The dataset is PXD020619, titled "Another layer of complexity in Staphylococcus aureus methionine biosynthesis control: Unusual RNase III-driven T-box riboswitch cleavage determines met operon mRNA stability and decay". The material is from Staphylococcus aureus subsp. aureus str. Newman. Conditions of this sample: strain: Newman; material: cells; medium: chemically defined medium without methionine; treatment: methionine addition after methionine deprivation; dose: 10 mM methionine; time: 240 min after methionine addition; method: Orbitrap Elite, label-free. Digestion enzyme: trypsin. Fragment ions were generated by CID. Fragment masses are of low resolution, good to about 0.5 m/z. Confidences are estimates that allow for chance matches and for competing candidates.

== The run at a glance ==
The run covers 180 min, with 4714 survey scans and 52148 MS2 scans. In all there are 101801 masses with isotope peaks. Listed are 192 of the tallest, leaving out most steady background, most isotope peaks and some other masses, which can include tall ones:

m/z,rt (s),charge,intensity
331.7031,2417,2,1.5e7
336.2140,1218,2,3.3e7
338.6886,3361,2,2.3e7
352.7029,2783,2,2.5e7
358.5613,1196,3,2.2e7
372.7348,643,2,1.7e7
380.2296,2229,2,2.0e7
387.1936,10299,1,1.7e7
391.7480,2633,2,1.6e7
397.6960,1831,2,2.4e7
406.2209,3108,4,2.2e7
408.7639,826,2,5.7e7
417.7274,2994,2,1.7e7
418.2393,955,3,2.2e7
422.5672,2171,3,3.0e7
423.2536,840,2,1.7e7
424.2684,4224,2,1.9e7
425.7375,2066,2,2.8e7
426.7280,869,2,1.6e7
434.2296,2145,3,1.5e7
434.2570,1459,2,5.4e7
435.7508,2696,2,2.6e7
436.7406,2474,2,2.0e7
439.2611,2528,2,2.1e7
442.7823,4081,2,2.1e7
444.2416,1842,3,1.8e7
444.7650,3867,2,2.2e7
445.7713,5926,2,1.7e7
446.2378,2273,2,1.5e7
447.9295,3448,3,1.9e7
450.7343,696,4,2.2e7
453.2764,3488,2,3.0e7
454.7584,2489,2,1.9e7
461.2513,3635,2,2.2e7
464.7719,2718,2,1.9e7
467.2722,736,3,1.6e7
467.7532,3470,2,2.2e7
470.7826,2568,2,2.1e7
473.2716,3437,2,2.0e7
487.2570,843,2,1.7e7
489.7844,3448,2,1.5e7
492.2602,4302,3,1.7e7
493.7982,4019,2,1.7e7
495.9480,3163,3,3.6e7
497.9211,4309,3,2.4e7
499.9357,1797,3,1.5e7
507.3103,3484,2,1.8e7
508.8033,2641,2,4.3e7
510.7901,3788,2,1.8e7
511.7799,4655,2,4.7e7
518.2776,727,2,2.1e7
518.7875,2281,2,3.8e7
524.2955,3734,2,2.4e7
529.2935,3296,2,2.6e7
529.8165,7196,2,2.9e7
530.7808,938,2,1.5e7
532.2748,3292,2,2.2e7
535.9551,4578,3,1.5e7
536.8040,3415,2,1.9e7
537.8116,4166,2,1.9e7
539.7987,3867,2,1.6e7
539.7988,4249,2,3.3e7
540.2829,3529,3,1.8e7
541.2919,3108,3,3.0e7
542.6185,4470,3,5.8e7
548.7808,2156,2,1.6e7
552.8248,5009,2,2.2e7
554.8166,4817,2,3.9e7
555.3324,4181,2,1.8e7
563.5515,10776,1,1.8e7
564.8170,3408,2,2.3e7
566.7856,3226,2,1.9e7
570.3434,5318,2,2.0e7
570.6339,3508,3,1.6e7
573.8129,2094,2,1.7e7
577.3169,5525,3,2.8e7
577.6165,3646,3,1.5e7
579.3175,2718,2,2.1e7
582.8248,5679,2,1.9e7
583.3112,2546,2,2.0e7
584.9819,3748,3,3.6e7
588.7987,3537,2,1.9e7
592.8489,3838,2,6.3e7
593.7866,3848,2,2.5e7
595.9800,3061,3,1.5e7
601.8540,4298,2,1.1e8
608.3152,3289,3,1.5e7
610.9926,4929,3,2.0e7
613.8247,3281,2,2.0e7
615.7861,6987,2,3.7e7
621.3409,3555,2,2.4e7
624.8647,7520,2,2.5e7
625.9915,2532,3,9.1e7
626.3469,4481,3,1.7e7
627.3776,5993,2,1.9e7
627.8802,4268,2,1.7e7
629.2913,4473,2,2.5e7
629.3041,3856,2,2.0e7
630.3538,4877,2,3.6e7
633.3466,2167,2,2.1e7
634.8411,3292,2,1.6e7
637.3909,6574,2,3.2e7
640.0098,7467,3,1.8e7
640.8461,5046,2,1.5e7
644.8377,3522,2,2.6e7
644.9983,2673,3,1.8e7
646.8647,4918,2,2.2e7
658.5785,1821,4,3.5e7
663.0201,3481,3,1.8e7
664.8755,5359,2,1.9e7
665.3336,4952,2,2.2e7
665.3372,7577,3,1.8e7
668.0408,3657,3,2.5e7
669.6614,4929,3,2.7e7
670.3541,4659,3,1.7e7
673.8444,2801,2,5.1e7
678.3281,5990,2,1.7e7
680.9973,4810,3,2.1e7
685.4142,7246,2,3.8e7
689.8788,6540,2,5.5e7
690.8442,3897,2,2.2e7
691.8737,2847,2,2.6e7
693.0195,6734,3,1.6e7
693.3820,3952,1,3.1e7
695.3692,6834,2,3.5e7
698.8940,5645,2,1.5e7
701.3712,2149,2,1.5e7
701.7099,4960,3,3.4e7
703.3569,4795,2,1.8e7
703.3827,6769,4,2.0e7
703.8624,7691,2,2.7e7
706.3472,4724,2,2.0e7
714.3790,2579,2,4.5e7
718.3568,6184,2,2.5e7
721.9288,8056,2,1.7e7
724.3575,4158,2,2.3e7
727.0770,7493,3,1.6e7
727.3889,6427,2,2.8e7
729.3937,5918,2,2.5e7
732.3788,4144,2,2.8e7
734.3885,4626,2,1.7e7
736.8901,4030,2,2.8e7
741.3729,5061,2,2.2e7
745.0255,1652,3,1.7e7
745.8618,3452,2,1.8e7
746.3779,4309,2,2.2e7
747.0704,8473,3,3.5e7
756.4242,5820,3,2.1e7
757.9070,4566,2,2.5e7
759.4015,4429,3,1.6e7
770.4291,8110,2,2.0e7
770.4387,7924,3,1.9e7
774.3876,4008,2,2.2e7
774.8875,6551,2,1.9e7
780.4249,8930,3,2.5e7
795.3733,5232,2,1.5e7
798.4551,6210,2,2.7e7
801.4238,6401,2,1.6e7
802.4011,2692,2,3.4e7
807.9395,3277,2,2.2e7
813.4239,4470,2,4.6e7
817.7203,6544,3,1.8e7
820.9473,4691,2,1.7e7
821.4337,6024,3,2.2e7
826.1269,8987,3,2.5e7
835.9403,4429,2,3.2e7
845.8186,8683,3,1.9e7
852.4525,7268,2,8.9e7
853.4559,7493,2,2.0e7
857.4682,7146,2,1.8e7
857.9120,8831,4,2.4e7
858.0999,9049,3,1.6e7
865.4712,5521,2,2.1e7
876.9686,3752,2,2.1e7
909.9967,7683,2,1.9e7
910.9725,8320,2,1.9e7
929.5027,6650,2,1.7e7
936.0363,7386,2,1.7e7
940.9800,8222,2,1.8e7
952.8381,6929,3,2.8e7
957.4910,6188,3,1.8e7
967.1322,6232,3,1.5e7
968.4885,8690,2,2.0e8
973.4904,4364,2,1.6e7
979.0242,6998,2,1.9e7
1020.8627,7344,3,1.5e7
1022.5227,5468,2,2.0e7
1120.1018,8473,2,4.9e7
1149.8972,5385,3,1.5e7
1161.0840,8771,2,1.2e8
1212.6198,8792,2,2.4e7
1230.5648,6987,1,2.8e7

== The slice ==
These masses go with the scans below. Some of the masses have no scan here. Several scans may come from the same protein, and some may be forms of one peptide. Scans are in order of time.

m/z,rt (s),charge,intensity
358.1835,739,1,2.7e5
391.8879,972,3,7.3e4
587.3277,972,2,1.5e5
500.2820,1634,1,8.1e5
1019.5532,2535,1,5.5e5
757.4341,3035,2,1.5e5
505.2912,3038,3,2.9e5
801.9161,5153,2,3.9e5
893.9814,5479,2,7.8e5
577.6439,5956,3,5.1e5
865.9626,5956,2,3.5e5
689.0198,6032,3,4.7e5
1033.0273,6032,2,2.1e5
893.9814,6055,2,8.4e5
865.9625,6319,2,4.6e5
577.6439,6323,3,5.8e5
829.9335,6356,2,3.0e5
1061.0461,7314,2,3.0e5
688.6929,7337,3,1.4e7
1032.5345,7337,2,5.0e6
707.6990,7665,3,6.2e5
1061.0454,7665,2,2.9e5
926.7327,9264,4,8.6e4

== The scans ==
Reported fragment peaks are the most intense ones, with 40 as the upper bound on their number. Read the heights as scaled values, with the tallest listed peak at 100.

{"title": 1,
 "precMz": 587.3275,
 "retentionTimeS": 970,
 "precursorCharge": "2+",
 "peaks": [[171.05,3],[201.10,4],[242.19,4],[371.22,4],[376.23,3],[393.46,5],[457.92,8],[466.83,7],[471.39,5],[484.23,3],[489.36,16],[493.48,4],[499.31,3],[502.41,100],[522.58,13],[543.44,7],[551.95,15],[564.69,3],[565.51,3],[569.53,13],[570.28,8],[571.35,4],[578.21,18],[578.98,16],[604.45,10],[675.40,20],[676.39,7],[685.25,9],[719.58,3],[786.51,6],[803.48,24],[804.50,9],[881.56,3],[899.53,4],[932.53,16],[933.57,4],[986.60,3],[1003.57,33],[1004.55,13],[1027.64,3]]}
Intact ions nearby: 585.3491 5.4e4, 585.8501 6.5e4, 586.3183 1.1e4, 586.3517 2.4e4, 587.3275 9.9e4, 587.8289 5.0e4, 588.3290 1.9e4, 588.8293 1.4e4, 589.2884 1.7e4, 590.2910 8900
Peaks accounted for: 502.41 [y(9)^2]; 1003.57 [y(9)]; 803.48 [y(7)]; 675.40 [y(6)]; 578.21 [precursor-18^2]; 932.53 [y(8)]; 489.36 [y(4)]; 551.95 [y(10)^2]; 1004.55 [y(9)+i]; 604.45 [y(5)]; 804.50 [y(7)+i]; 685.25 [b(7)]; 457.92 [y(8)-18^2]; 676.39 [y(6)+i]; 466.83 [y(8)^2]; 786.51 [y(7)-17]; 471.39 [y(4)-18]; 933.57 [y(8)+i]; 242.19 [b(3)]; 899.53 [b(9)]; 371.22 [b(4)]; 499.31 [b(5)]; 881.56 [b(9)-18]; 1027.64 [b(10)]; 171.05 [b(2)]; 376.23 [y(3)]; 986.60 [y(9)-17]
Top hit: AVAEQADLTKK 0.99
Source protein: DNA-binding protein HU (hup, Q99U17)

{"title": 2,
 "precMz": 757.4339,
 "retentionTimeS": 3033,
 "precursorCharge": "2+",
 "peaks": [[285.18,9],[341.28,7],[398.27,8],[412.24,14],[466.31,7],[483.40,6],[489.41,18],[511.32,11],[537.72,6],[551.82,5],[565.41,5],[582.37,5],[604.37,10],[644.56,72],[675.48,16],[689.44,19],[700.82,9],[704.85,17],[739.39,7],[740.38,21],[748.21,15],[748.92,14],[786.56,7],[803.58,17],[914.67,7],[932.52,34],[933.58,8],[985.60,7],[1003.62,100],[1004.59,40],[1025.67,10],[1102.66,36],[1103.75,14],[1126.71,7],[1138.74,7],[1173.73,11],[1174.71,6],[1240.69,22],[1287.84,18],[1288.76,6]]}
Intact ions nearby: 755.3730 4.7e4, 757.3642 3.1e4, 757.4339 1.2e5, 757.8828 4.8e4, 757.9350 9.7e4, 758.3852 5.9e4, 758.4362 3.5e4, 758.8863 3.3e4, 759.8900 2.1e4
Relative to scan 1, this peptide measures about 340.21 Da heavier. The peaks in common include that scan's y(4), y(5), y(6), y(7), y(8), y(9) and y(10)^2. Moved by the same mass: scan 1's b(2) to 511.32 (b(5) here), b(3) to 582.37 (b(6) here), b(7) to 1025.67 (b(10) here).
Peaks accounted for: 1003.62 [y(9)]; 644.56 [y(12)^2]; 1004.59 [y(9)+i]; 1102.66 [y(10)]; 932.52 [y(8)]; 1287.84 [y(12)]; 489.41 [y(4)]; 803.58 [y(7)]; 675.48 [y(6)]; 412.24 [b(4)]; 1103.75 [y(10)+i]; 1173.73 [y(11)]; 511.32 [b(5)]; 1025.67 [b(10)]; 604.37 [y(5)]; 700.82 [y(13)^2]; 933.58 [y(8)+i]; 341.28 [b(3)]; 985.60 [y(9)-18]; 786.56 [y(7)-17]; 914.67 [y(8)-18]; 1138.74 [b(11)]; 1174.71 [y(11)+i]; 1288.76 [y(12)+i]; 483.40 [a(5)]; 551.82 [y(10)^2]; 582.37 [b(6)]; 565.41 [b(6)-17]
Top hit: LINAVAEQADLTKK 0.99
Source protein: DNA-binding protein HU (hup, Q99U17)

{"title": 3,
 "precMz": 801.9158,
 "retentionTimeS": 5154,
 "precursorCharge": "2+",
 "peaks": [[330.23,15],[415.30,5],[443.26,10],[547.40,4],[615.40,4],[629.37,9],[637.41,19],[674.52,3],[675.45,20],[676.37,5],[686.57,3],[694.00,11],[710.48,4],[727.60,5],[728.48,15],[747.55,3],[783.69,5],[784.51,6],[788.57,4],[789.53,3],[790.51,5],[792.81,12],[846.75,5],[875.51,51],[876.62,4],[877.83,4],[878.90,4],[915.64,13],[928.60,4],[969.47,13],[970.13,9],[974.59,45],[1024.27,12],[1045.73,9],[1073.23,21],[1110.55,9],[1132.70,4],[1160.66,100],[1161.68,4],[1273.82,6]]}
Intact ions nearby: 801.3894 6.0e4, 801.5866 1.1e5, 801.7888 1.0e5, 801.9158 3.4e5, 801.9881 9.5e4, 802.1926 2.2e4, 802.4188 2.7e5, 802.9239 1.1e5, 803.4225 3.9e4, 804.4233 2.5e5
Peaks accounted for: 1160.66 [y(11)]; 875.51 [y(8)]; 974.59 [y(9)]; 675.45 [y(6)]; 637.41 [y(12)^2]; 330.23 [b(3)]; 728.48 [b(7)]; 792.81 [precursor-18^2]; 694.00 [y(13)^2]; 443.26 [b(4)]; 1045.73 [y(10)]; 1110.55 [b(11)-17]; 629.37 [b(6)]; 1273.82 [y(12)]; 676.37 [y(6)+i]; 415.30 [a(4)]; 547.40 [y(5)]; 710.48 [b(7)-18]; 876.62 [y(8)+i]; 928.60 [b(9)]; 1161.68 [y(11)+i]
Top hit: TDLIN[Deamidated]AVAEQADLTK 0.99
Source protein: DNA-binding protein HU (hup, Q99U17)

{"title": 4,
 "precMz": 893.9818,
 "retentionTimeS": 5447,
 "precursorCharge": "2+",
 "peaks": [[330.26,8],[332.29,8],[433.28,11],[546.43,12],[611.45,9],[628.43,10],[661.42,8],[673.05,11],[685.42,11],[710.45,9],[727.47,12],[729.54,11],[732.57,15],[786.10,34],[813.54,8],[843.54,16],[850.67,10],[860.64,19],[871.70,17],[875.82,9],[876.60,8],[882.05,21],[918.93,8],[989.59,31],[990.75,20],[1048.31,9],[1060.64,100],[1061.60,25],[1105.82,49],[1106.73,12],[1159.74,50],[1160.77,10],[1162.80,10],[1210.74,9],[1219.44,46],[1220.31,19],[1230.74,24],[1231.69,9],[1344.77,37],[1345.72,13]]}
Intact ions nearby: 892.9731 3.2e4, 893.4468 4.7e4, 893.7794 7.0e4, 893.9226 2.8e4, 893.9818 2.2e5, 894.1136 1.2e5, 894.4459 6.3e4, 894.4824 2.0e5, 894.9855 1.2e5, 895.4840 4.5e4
Relative to scan 3, the neutral mass is about 184.13 Da heavier. Recurring here: scan 3's b(3). Moved by the same mass, divided by the ion's charge: scan 3's y(11) to 1344.77 (y(12) here), y(12)^2 to 729.54 (y(13)^2 here), y(13)^2 to 786.10 (y(14)^2 here).
Peaks accounted for: 1060.64 [y(9)]; 1159.74 [y(10)]; 1344.77 [y(12)]; 786.10 [y(14)^2]; 989.59 [y(8)]; 1061.60 [y(9)+i]; 1230.74 [y(11)]; 990.75 [y(8)+i]; 860.64 [y(7)]; 843.54 [y(7)-17 or y(15)^2]; 732.57 [y(6)]; 1345.72 [y(12)+i]; 546.43 [y(4)]; 727.47 [b(7)]; 433.28 [y(3)]; 673.05 [y(12)^2]; 729.54 [y(13)^2]; 1160.77 [y(10)+i]; 628.43 [b(6)]; 611.45 [b(6)-17]; 710.45 [b(7)-17]; 1231.69 [y(11)+i]; 332.29 [y(2)]; 330.26 [b(3)]; 661.42 [y(5)]
Top hit: TDLINAVAEQADLTK[Carbamidomethyl]K 0.65; or TDLINAVAEQADLTKK[Carbamidomethyl] 0.05; or something unlisted 0.30
Localization is not certain.
Source protein: DNA-binding protein HU (hup, Q99U17), if the peptide is right

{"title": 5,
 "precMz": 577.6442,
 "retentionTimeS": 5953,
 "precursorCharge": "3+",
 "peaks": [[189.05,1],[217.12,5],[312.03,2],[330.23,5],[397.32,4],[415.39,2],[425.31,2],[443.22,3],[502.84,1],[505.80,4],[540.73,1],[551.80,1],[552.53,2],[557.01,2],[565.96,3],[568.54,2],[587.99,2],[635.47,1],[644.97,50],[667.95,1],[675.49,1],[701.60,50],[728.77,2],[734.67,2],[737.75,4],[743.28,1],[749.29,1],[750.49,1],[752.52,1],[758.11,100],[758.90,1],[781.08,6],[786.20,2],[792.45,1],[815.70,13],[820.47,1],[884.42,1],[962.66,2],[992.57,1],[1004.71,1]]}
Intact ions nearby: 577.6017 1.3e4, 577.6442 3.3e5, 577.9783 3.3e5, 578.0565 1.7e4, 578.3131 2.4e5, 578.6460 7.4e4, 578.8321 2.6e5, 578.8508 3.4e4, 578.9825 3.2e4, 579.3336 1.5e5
Compared with scan 3, this peptide measures about 128.09 Da heavier. The peaks in common include scan 3's b(3) and b(4). Shifted by that mass, divided by the ion's charge: that scan's y(12)^2 to 701.60 (y(13)^2 here), y(13)^2 to 758.11 (y(14)^2 here).
Peaks accounted for: 758.11 [y(14)^2]; 701.60 [y(13)^2]; 644.97 [y(12)^2]; 815.70 [y(15)^2]; 330.23 [b(3)]; 217.12 [b(2)]; 505.80 [y(14)^3]; 443.22 [b(4)]; 587.99 [y(11)^2]; 425.31 [b(4)-18]
Top hit: TDLINAVAEQ[Deamidated]ADLTKK 0.90
Source protein: DNA-binding protein HU (hup, Q99U17)

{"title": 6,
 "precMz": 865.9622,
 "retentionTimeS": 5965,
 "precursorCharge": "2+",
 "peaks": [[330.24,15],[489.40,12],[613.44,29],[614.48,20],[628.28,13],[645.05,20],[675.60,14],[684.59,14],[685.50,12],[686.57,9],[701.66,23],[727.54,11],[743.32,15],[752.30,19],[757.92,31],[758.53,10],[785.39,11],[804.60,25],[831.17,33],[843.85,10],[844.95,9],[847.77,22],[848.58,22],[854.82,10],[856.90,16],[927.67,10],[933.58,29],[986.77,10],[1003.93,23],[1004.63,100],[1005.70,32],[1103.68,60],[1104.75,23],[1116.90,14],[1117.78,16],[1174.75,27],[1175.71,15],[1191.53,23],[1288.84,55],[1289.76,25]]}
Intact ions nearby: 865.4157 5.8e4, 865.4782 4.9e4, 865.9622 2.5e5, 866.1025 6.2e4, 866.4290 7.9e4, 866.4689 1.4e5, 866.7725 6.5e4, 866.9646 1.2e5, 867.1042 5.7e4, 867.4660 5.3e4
The same neutral mass as scan 5, at another charge and at about the same time. Recurring here: that scan's b(3), y(12)^2, y(13)^2 and y(14)^2.
Peaks accounted for: 1004.63 [y(9)]; 1103.68 [y(10)]; 1288.84 [y(12)]; 1005.70 [y(9)+i]; 757.92 [y(14)^2]; 933.58 [y(8)]; 1174.75 [y(11)]; 804.60 [y(7)]; 1289.76 [y(12)+i]; 1104.75 [y(10)+i]; 701.66 [y(13)^2]; 645.05 [y(12)^2]; 856.90 [precursor-18^2]; 330.24 [b(3)]; 1175.71 [y(11)+i]; 675.60 [y(6)]; 628.28 [b(6)]; 489.40 [y(4)]; 727.54 [b(7)]; 927.67 [b(9)]
Top hit: TDLINAVAEQ[Deamidated]ADLTKK 0.98
Source protein: DNA-binding protein HU (hup, Q99U17)

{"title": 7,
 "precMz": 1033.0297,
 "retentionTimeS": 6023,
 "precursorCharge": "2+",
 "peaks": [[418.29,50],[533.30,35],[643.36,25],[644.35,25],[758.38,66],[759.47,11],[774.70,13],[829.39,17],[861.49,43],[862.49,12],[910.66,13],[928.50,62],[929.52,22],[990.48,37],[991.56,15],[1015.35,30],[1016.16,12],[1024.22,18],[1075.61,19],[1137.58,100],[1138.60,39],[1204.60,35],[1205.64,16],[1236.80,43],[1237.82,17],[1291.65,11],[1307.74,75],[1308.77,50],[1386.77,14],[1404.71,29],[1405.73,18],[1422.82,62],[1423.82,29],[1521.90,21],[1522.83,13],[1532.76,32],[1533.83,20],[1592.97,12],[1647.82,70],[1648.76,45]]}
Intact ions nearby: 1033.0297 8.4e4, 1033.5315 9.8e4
Peaks accounted for: 1137.58 [y(10)]; 1307.74 [y(12)]; 1647.82 [b(16)]; 758.38 [b(8)]; 1422.82 [y(13)]; 928.50 [b(10)]; 1308.77 [y(12)+i]; 418.29 [y(4)]; 1648.76 [b(16)+i]; 1236.80 [y(11)]; 861.49 [y(8)]; 1138.60 [y(10)+i]; 990.48 [y(9)]; 1204.60 [b(12)]; 533.30 [y(5)]; 1532.76 [b(15)]; 1423.82 [y(13)+i]; 1404.71 [b(14)]; 644.35 [y(6)-17]; 643.36 [b(7)]; 929.52 [b(10)+i]; 1521.90 [y(14)]; 1533.83 [b(15)+i]; 1075.61 [b(11)]; 1024.22 [precursor-18^2]; 829.39 [b(9)]; 1237.82 [y(11)+i]; 1205.64 [b(12)+i]; 991.56 [y(9)+i]; 1386.77 [b(14)-18]; 1522.83 [y(14)+i]; 862.49 [y(8)+i]; 1592.97 [y(15)]; 1291.65 [b(13)]; 759.47 [b(8)+i]
Top hit: KEAGSAVDAVFESIQN[Deamidated]SLAK 0.98
Source protein: DNA-binding protein HU (hup, Q99U17)

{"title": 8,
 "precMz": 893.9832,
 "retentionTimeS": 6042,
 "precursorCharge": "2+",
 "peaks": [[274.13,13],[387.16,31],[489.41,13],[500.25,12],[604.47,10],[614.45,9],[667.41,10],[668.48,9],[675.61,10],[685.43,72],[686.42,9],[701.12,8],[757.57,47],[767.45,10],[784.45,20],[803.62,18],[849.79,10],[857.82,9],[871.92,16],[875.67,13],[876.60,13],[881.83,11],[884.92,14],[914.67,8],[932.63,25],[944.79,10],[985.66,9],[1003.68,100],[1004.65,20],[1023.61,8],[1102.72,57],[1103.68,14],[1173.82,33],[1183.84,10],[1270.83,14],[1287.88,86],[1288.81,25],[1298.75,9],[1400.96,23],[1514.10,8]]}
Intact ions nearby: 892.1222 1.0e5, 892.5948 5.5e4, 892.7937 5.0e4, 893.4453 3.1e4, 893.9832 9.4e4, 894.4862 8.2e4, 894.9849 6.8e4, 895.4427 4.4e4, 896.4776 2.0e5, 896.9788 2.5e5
Compared with scan 6, the neutral mass is about 56.04 Da heavier. Recurring here: that scan's y(4), y(6) and y(14)^2.
Peaks accounted for: 1003.68 [y(9)]; 1287.88 [y(12)]; 685.43 [b(6)]; 1102.72 [y(10)]; 757.57 [y(14)^2]; 1173.82 [y(11)]; 387.16 [b(3)]; 932.63 [y(8)]; 1288.81 [y(12)+i]; 1400.96 [y(13)]; 784.45 [b(7)]; 1004.65 [y(9)+i]; 803.62 [y(7)]; 1103.68 [y(10)+i]; 1270.83 [y(12)-17 or a(12)]; 884.92 [precursor-18^2]; 489.41 [y(4)]; 274.13 [b(2)]; 500.25 [b(4)]; 1183.84 [b(11)]; 675.61 [y(6)]; 667.41 [b(6)-18]; 767.45 [b(7)-17]; 604.47 [y(5)]; 686.42 [b(6)+i]; 985.66 [y(9)-18]; 1298.75 [b(12)]; 614.45 [b(5)]; 1514.10 [y(14)]; 914.67 [y(8)-18]; 701.12 [y(13)^2]
Top hit: [Carbamidomethyl]-TDLINAVAEQADLTKK 0.65; or TD[Carbamidomethyl]LINAVAEQADLTKK 0.10; or something unlisted 0.25
Localization is not certain.
Source protein: DNA-binding protein HU (hup, Q99U17), if the peptide is right

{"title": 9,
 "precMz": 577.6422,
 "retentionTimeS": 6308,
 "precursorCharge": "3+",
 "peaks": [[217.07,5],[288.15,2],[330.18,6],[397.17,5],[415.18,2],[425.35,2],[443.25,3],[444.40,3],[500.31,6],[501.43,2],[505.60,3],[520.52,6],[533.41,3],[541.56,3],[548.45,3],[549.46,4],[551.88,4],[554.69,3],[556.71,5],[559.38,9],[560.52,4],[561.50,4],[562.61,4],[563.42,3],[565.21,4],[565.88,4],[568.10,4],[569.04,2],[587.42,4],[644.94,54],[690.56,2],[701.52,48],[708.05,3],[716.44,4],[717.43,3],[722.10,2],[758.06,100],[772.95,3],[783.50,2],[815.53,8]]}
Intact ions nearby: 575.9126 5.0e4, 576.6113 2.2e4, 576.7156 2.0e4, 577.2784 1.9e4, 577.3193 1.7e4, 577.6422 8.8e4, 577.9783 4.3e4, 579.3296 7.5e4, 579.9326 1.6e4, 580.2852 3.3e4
Same neutral mass as scan 6, in a different charge state, but 6 min later. A modification may sit on another residue here, which would move the fragments between the two sites. Recurring here: that scan's b(3), y(12)^2, y(13)^2 and y(14)^2.
Peaks accounted for: 758.06 [y(14)^2]; 644.94 [y(12)^2]; 701.52 [y(13)^2]; 815.53 [y(15)^2]; 330.18 [b(3)]; 217.07 [b(2)]; 551.88 [y(10)^2]; 443.25 [b(4)]
Top hit: TDLIN[Deamidated]AVAEQADLTKK 0.80; or something unlisted 0.20
Source protein: DNA-binding protein HU (hup, Q99U17), if the peptide is right

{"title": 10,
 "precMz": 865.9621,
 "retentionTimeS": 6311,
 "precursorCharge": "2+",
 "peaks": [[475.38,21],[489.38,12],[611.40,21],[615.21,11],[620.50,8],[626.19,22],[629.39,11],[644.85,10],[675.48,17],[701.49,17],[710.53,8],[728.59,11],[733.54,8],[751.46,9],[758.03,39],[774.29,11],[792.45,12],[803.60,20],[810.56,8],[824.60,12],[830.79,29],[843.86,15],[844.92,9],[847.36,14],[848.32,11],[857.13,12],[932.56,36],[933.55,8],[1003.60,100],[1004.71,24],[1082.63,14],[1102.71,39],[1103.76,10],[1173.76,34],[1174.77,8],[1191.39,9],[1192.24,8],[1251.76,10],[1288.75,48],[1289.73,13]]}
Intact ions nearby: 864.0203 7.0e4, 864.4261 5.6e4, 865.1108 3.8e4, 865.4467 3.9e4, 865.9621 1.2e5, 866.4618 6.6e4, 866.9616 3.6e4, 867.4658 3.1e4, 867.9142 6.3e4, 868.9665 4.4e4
The same precursor as scan 6, but 6 min later. A modification may sit on another residue here, which would move the fragments between the two sites. The peaks in common include that scan's y(4), y(6), y(12), y(12)^2, y(13)^2 and y(14)^2.
Peaks accounted for: 1003.60 [y(9)]; 1288.75 [y(12)]; 1102.71 [y(10)]; 758.03 [y(14)^2]; 932.56 [y(8)]; 1173.76 [y(11)]; 1004.71 [y(9)+i]; 611.40 [b(6)-18]; 803.60 [y(7)]; 675.48 [y(6)]; 701.49 [y(13)^2]; 1289.73 [y(12)+i]; 489.38 [y(4)]; 857.13 [precursor-18^2]; 728.59 [b(7)]; 629.39 [b(6)]; 1103.76 [y(10)+i]; 644.85 [y(12)^2]; 933.55 [y(8)+i]; 1174.77 [y(11)+i]; 710.53 [b(7)-18]
Top hit: TDLIN[Deamidated]AVAEQADLTKK 0.98
Source protein: DNA-binding protein HU (hup, Q99U17)

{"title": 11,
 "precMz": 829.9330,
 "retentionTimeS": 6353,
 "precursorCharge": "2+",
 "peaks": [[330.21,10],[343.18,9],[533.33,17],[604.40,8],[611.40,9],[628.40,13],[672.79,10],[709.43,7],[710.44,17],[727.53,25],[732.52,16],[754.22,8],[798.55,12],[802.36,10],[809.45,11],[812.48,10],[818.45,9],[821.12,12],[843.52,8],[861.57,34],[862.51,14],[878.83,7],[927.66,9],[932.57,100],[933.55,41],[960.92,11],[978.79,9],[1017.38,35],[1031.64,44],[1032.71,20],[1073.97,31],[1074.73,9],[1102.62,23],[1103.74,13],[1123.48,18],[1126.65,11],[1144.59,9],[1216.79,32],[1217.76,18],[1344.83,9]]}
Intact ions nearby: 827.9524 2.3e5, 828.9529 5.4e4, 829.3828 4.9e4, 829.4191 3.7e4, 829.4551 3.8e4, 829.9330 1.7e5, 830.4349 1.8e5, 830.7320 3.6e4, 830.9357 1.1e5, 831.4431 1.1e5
Relative to scan 6, the neutral mass is about 72.06 Da lighter. Shared peaks include that scan's b(3), b(6), b(7) and b(9). Shifted by that mass: scan 6's y(7) to 732.52 (y(6) here), y(8) to 861.57 (y(7) here), y(9) to 932.57 (y(8) here), y(10) to 1031.64 (y(9) here), y(11) to 1102.62 (y(10) here).
Peaks accounted for: 932.57 [y(8)]; 1031.64 [y(9)]; 933.55 [y(8)+i]; 861.57 [y(7)]; 1216.79 [y(11)]; 727.53 [b(7)]; 1102.62 [y(10)]; 1032.71 [y(9)+i]; 1217.76 [y(11)+i]; 710.44 [b(7)-17]; 533.33 [y(4)]; 732.52 [y(6)]; 862.51 [y(7)+i]; 628.40 [b(6)]; 1103.74 [y(10)+i]; 821.12 [precursor-18^2]; 798.55 [b(8)]; 1126.65 [b(11)]; 330.21 [b(3)]; 611.40 [b(6)-17]; 927.66 [b(9)]; 604.40 [y(5)]; 843.52 [y(7)-18]; 709.43 [b(7)-18]
Top hit: TDLINAVAEQAD[Carbamidomethyl]LTK 0.65; or TDLINAVAEQADLTK[Carbamidomethyl] 0.10; or something unlisted 0.25
Localization is not certain.
Source protein: DNA-binding protein HU (hup, Q99U17), if the peptide is right

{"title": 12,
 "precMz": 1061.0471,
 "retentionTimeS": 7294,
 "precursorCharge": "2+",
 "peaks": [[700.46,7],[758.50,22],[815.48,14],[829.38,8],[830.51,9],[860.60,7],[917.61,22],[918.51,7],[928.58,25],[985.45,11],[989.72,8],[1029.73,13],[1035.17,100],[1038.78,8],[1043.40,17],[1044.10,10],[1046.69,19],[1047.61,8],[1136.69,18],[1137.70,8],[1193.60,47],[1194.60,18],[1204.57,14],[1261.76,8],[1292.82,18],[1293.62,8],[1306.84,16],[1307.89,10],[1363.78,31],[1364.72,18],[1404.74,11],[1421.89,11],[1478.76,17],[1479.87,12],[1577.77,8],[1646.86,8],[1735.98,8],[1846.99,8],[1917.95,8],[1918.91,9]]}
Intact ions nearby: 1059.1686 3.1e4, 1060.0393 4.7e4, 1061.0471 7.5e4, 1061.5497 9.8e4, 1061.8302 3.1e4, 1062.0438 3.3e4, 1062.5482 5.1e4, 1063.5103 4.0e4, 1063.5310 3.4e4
Peaks accounted for: -
Top hit: no confident match

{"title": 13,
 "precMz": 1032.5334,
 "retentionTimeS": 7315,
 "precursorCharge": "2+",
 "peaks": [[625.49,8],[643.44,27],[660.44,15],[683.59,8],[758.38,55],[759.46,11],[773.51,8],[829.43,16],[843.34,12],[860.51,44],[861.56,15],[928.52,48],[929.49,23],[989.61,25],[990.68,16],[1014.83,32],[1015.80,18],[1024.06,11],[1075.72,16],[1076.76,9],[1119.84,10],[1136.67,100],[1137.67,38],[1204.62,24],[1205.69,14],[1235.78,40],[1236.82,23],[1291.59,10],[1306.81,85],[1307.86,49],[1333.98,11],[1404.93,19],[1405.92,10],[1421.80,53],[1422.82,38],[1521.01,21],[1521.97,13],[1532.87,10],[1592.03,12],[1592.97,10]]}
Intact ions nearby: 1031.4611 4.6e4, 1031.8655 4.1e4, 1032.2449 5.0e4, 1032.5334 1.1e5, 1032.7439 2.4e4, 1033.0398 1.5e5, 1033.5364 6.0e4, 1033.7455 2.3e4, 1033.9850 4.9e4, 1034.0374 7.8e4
Compared with scan 7, the neutral mass is about 0.99 Da lighter. Recurring here: that scan's b(7), b(8), b(9), b(10), b(11), b(12), b(13) and b(15).
Peaks accounted for: 1136.67 [y(10)]; 1306.81 [y(12)]; 758.38 [b(8)]; 1421.80 [y(13)]; 1307.86 [y(12)+i]; 928.52 [b(10)]; 860.51 [y(8)]; 1235.78 [y(11)]; 1137.67 [y(10)+i]; 1422.82 [y(13)+i]; 643.44 [b(7)]; 989.61 [y(9)]; 1204.62 [b(12)]; 929.49 [b(10)+i]; 1236.82 [y(11)+i]; 1521.01 [y(14)]; 990.68 [y(9)+i]; 1075.72 [b(11)]; 829.43 [b(9)]; 861.56 [y(8)+i]; 660.44 [y(6)]; 1205.69 [b(12)+i]; 1521.97 [y(14)+i]; 1592.03 [y(15)]; 759.46 [b(8)+i]; 1532.87 [b(15)]; 1291.59 [b(13)]; 1592.97 [y(15)+i]; 1076.76 [b(11)+i]; 773.51 [y(7)]; 625.49 [b(7)-18]
Top hit: KEAGSAVDAVFESIQNSLAK 0.99
Source protein: DNA-binding protein HU (hup, Q99U17)

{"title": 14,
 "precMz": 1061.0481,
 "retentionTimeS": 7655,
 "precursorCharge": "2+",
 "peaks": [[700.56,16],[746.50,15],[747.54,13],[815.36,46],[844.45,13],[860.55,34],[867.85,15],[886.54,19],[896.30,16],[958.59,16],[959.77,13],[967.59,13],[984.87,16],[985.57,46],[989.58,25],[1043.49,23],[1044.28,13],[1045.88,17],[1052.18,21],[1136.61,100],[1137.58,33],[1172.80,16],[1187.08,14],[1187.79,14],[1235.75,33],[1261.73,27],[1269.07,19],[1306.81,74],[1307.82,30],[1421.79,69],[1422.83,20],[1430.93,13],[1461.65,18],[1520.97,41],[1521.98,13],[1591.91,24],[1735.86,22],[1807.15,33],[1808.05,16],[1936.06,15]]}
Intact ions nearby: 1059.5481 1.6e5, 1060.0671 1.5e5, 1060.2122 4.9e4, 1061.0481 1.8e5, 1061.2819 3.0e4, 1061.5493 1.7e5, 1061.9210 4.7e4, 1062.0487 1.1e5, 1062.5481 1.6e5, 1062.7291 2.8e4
Relative to scan 13, this peptide measures about 57.03 Da heavier. Shared peaks include that scan's y(8), y(9), y(10), y(11), y(12), y(13), y(14) and y(15). Moved by the same mass: that scan's b(7) to 700.56, b(8) to 815.36, b(9) to 886.54, b(10) to 985.57, b(12) to 1261.73.
Peaks accounted for: 1136.61 [y(10)]; 1306.81 [y(12)]; 1421.79 [y(13)]; 985.57 [b(10)]; 815.36 [b(8)]; 1520.97 [y(14)]; 860.55 [y(8)]; 1807.15 [y(18)]; 1137.58 [y(10)+i]; 1235.75 [y(11)]; 1307.82 [y(12)+i]; 1261.73 [b(12)]; 989.58 [y(9)]; 1591.91 [y(15)]; 1735.86 [y(17)]; 1052.18 [precursor-18^2]; 1422.83 [y(13)+i]; 886.54 [b(9)]; 1461.65 [b(14)]; 896.30 [b(17)^2]; 700.56 [b(7)]; 1808.05 [y(18)+i]; 1936.06 [y(19)]; 967.59 [b(10)-18]; 1521.98 [y(14)+i]
Top hit: [Carbamidomethyl]-KEAGSAVDAVFESIQNSLAK 0.75; or K[Carbamidomethyl]EAGSAVDAVFESIQNSLAK 0.15; or something unlisted 0.10
Localization is not certain.
Source protein: DNA-binding protein HU (hup, Q99U17)

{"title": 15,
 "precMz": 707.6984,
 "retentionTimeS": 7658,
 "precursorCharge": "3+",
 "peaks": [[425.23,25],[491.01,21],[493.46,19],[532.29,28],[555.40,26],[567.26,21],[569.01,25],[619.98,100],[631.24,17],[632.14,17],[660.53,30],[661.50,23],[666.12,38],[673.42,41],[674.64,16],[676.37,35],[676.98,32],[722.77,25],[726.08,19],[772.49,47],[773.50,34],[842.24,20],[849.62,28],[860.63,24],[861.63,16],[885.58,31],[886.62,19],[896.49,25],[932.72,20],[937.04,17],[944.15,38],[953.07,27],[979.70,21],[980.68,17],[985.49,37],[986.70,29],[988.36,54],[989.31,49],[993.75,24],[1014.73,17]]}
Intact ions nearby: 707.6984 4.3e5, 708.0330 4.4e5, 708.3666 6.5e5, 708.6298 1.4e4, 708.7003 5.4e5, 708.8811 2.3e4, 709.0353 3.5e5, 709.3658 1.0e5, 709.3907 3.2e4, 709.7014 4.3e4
Peaks accounted for: -
Top hit: no confident match

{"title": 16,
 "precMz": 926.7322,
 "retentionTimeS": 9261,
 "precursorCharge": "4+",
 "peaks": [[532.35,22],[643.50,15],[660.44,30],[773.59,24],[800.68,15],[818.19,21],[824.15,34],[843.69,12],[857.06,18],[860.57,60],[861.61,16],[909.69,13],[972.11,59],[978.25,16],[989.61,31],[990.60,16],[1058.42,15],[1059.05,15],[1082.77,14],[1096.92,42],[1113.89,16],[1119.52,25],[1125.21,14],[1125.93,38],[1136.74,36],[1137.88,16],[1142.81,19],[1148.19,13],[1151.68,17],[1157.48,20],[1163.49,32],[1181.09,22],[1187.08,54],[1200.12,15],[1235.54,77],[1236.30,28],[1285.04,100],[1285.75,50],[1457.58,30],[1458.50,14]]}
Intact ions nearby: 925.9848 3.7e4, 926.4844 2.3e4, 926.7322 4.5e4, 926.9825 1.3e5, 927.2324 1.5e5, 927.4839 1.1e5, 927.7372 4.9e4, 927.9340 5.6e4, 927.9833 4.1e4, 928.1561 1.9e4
Peaks accounted for: 1285.04 [b(25)^2]; 1235.54 [b(24)^2 or y(11)]; 860.57 [y(8)]; 1187.08 [b(34)^3]; 1136.74 [y(10)]; 824.15 [b(24)^3]; 989.61 [y(9)]; 660.44 [y(6)]; 773.59 [y(7)]; 532.35 [y(5)]; 857.06 [b(25)^3]; 990.60 [y(9)+i]; 1137.88 [y(10)+i]; 978.25 [b(28)^3]; 861.61 [y(8)+i]; 1058.42 [b(30)^3]; 643.50 [y(6)-17]; 1125.21 [y(21)^2]
Top hit: TDLINAVAEQADLTKK[Carbamidomethyl]EAGSAVDAVFESIQNSLAK 0.10; or TDLINAVAEQADLTK[Carbamidomethyl]KEAGSAVDAVFESIQNSLAK 0.10; or TDLINAVAEQADLTKKEAGSAVD[Carbamidomethyl]AVFESIQNSLAK 0.05; or something unlisted 0.75
Localization is not certain.
Source protein: DNA-binding protein HU (hup, Q99U17), if the peptide is right

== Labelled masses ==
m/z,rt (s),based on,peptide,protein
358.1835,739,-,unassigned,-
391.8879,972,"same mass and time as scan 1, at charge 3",AVAEQADLTKK,hup
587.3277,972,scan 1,AVAEQADLTKK,hup
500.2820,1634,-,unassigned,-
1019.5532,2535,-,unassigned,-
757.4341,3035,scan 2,LINAVAEQADLTKK,hup
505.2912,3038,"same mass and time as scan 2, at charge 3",LINAVAEQADLTKK,hup
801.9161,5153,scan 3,TDLIN[Deamidated]AVAEQADLTK,hup
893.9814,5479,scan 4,TDLINAVAEQADLTK[Carbamidomethyl]K (uncertain),"hup, if the peptide is right"
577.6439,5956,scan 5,TDLINAVAEQ[Deamidated]ADLTKK,hup
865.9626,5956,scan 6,TDLINAVAEQ[Deamidated]ADLTKK,hup
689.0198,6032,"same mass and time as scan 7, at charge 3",KEAGSAVDAVFESIQN[Deamidated]SLAK,hup
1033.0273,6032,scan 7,KEAGSAVDAVFESIQN[Deamidated]SLAK,hup
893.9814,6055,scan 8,[Carbamidomethyl]-TDLINAVAEQADLTKK (uncertain),"hup, if the peptide is right"
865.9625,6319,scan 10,TDLIN[Deamidated]AVAEQADLTKK,hup
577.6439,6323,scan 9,TDLIN[Deamidated]AVAEQADLTKK (uncertain),"hup, if the peptide is right"
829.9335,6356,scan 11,TDLINAVAEQAD[Carbamidomethyl]LTK (uncertain),"hup, if the peptide is right"
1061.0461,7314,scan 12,unassigned,-
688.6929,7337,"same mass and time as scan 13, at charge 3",KEAGSAVDAVFESIQNSLAK,hup
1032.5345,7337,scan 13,KEAGSAVDAVFESIQNSLAK,hup
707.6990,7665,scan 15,unassigned,-
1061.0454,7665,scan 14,[Carbamidomethyl]-KEAGSAVDAVFESIQNSLAK (site uncertain),hup
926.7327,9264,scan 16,TDLINAVAEQADLTKK[Carbamidomethyl]EAGSAVDAVFESIQNSLAK (only a guess),"hup, if the peptide is right"

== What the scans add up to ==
- Scans 1, 2, 3, 5, 6, 7, 10, 13 and 14: 5 peptides of DNA-binding protein HU (hup, Q99U17). These scans cover residues 4-38 of its 90 residues. Scans 4, 8, 9, 11 and 16 may belong here too.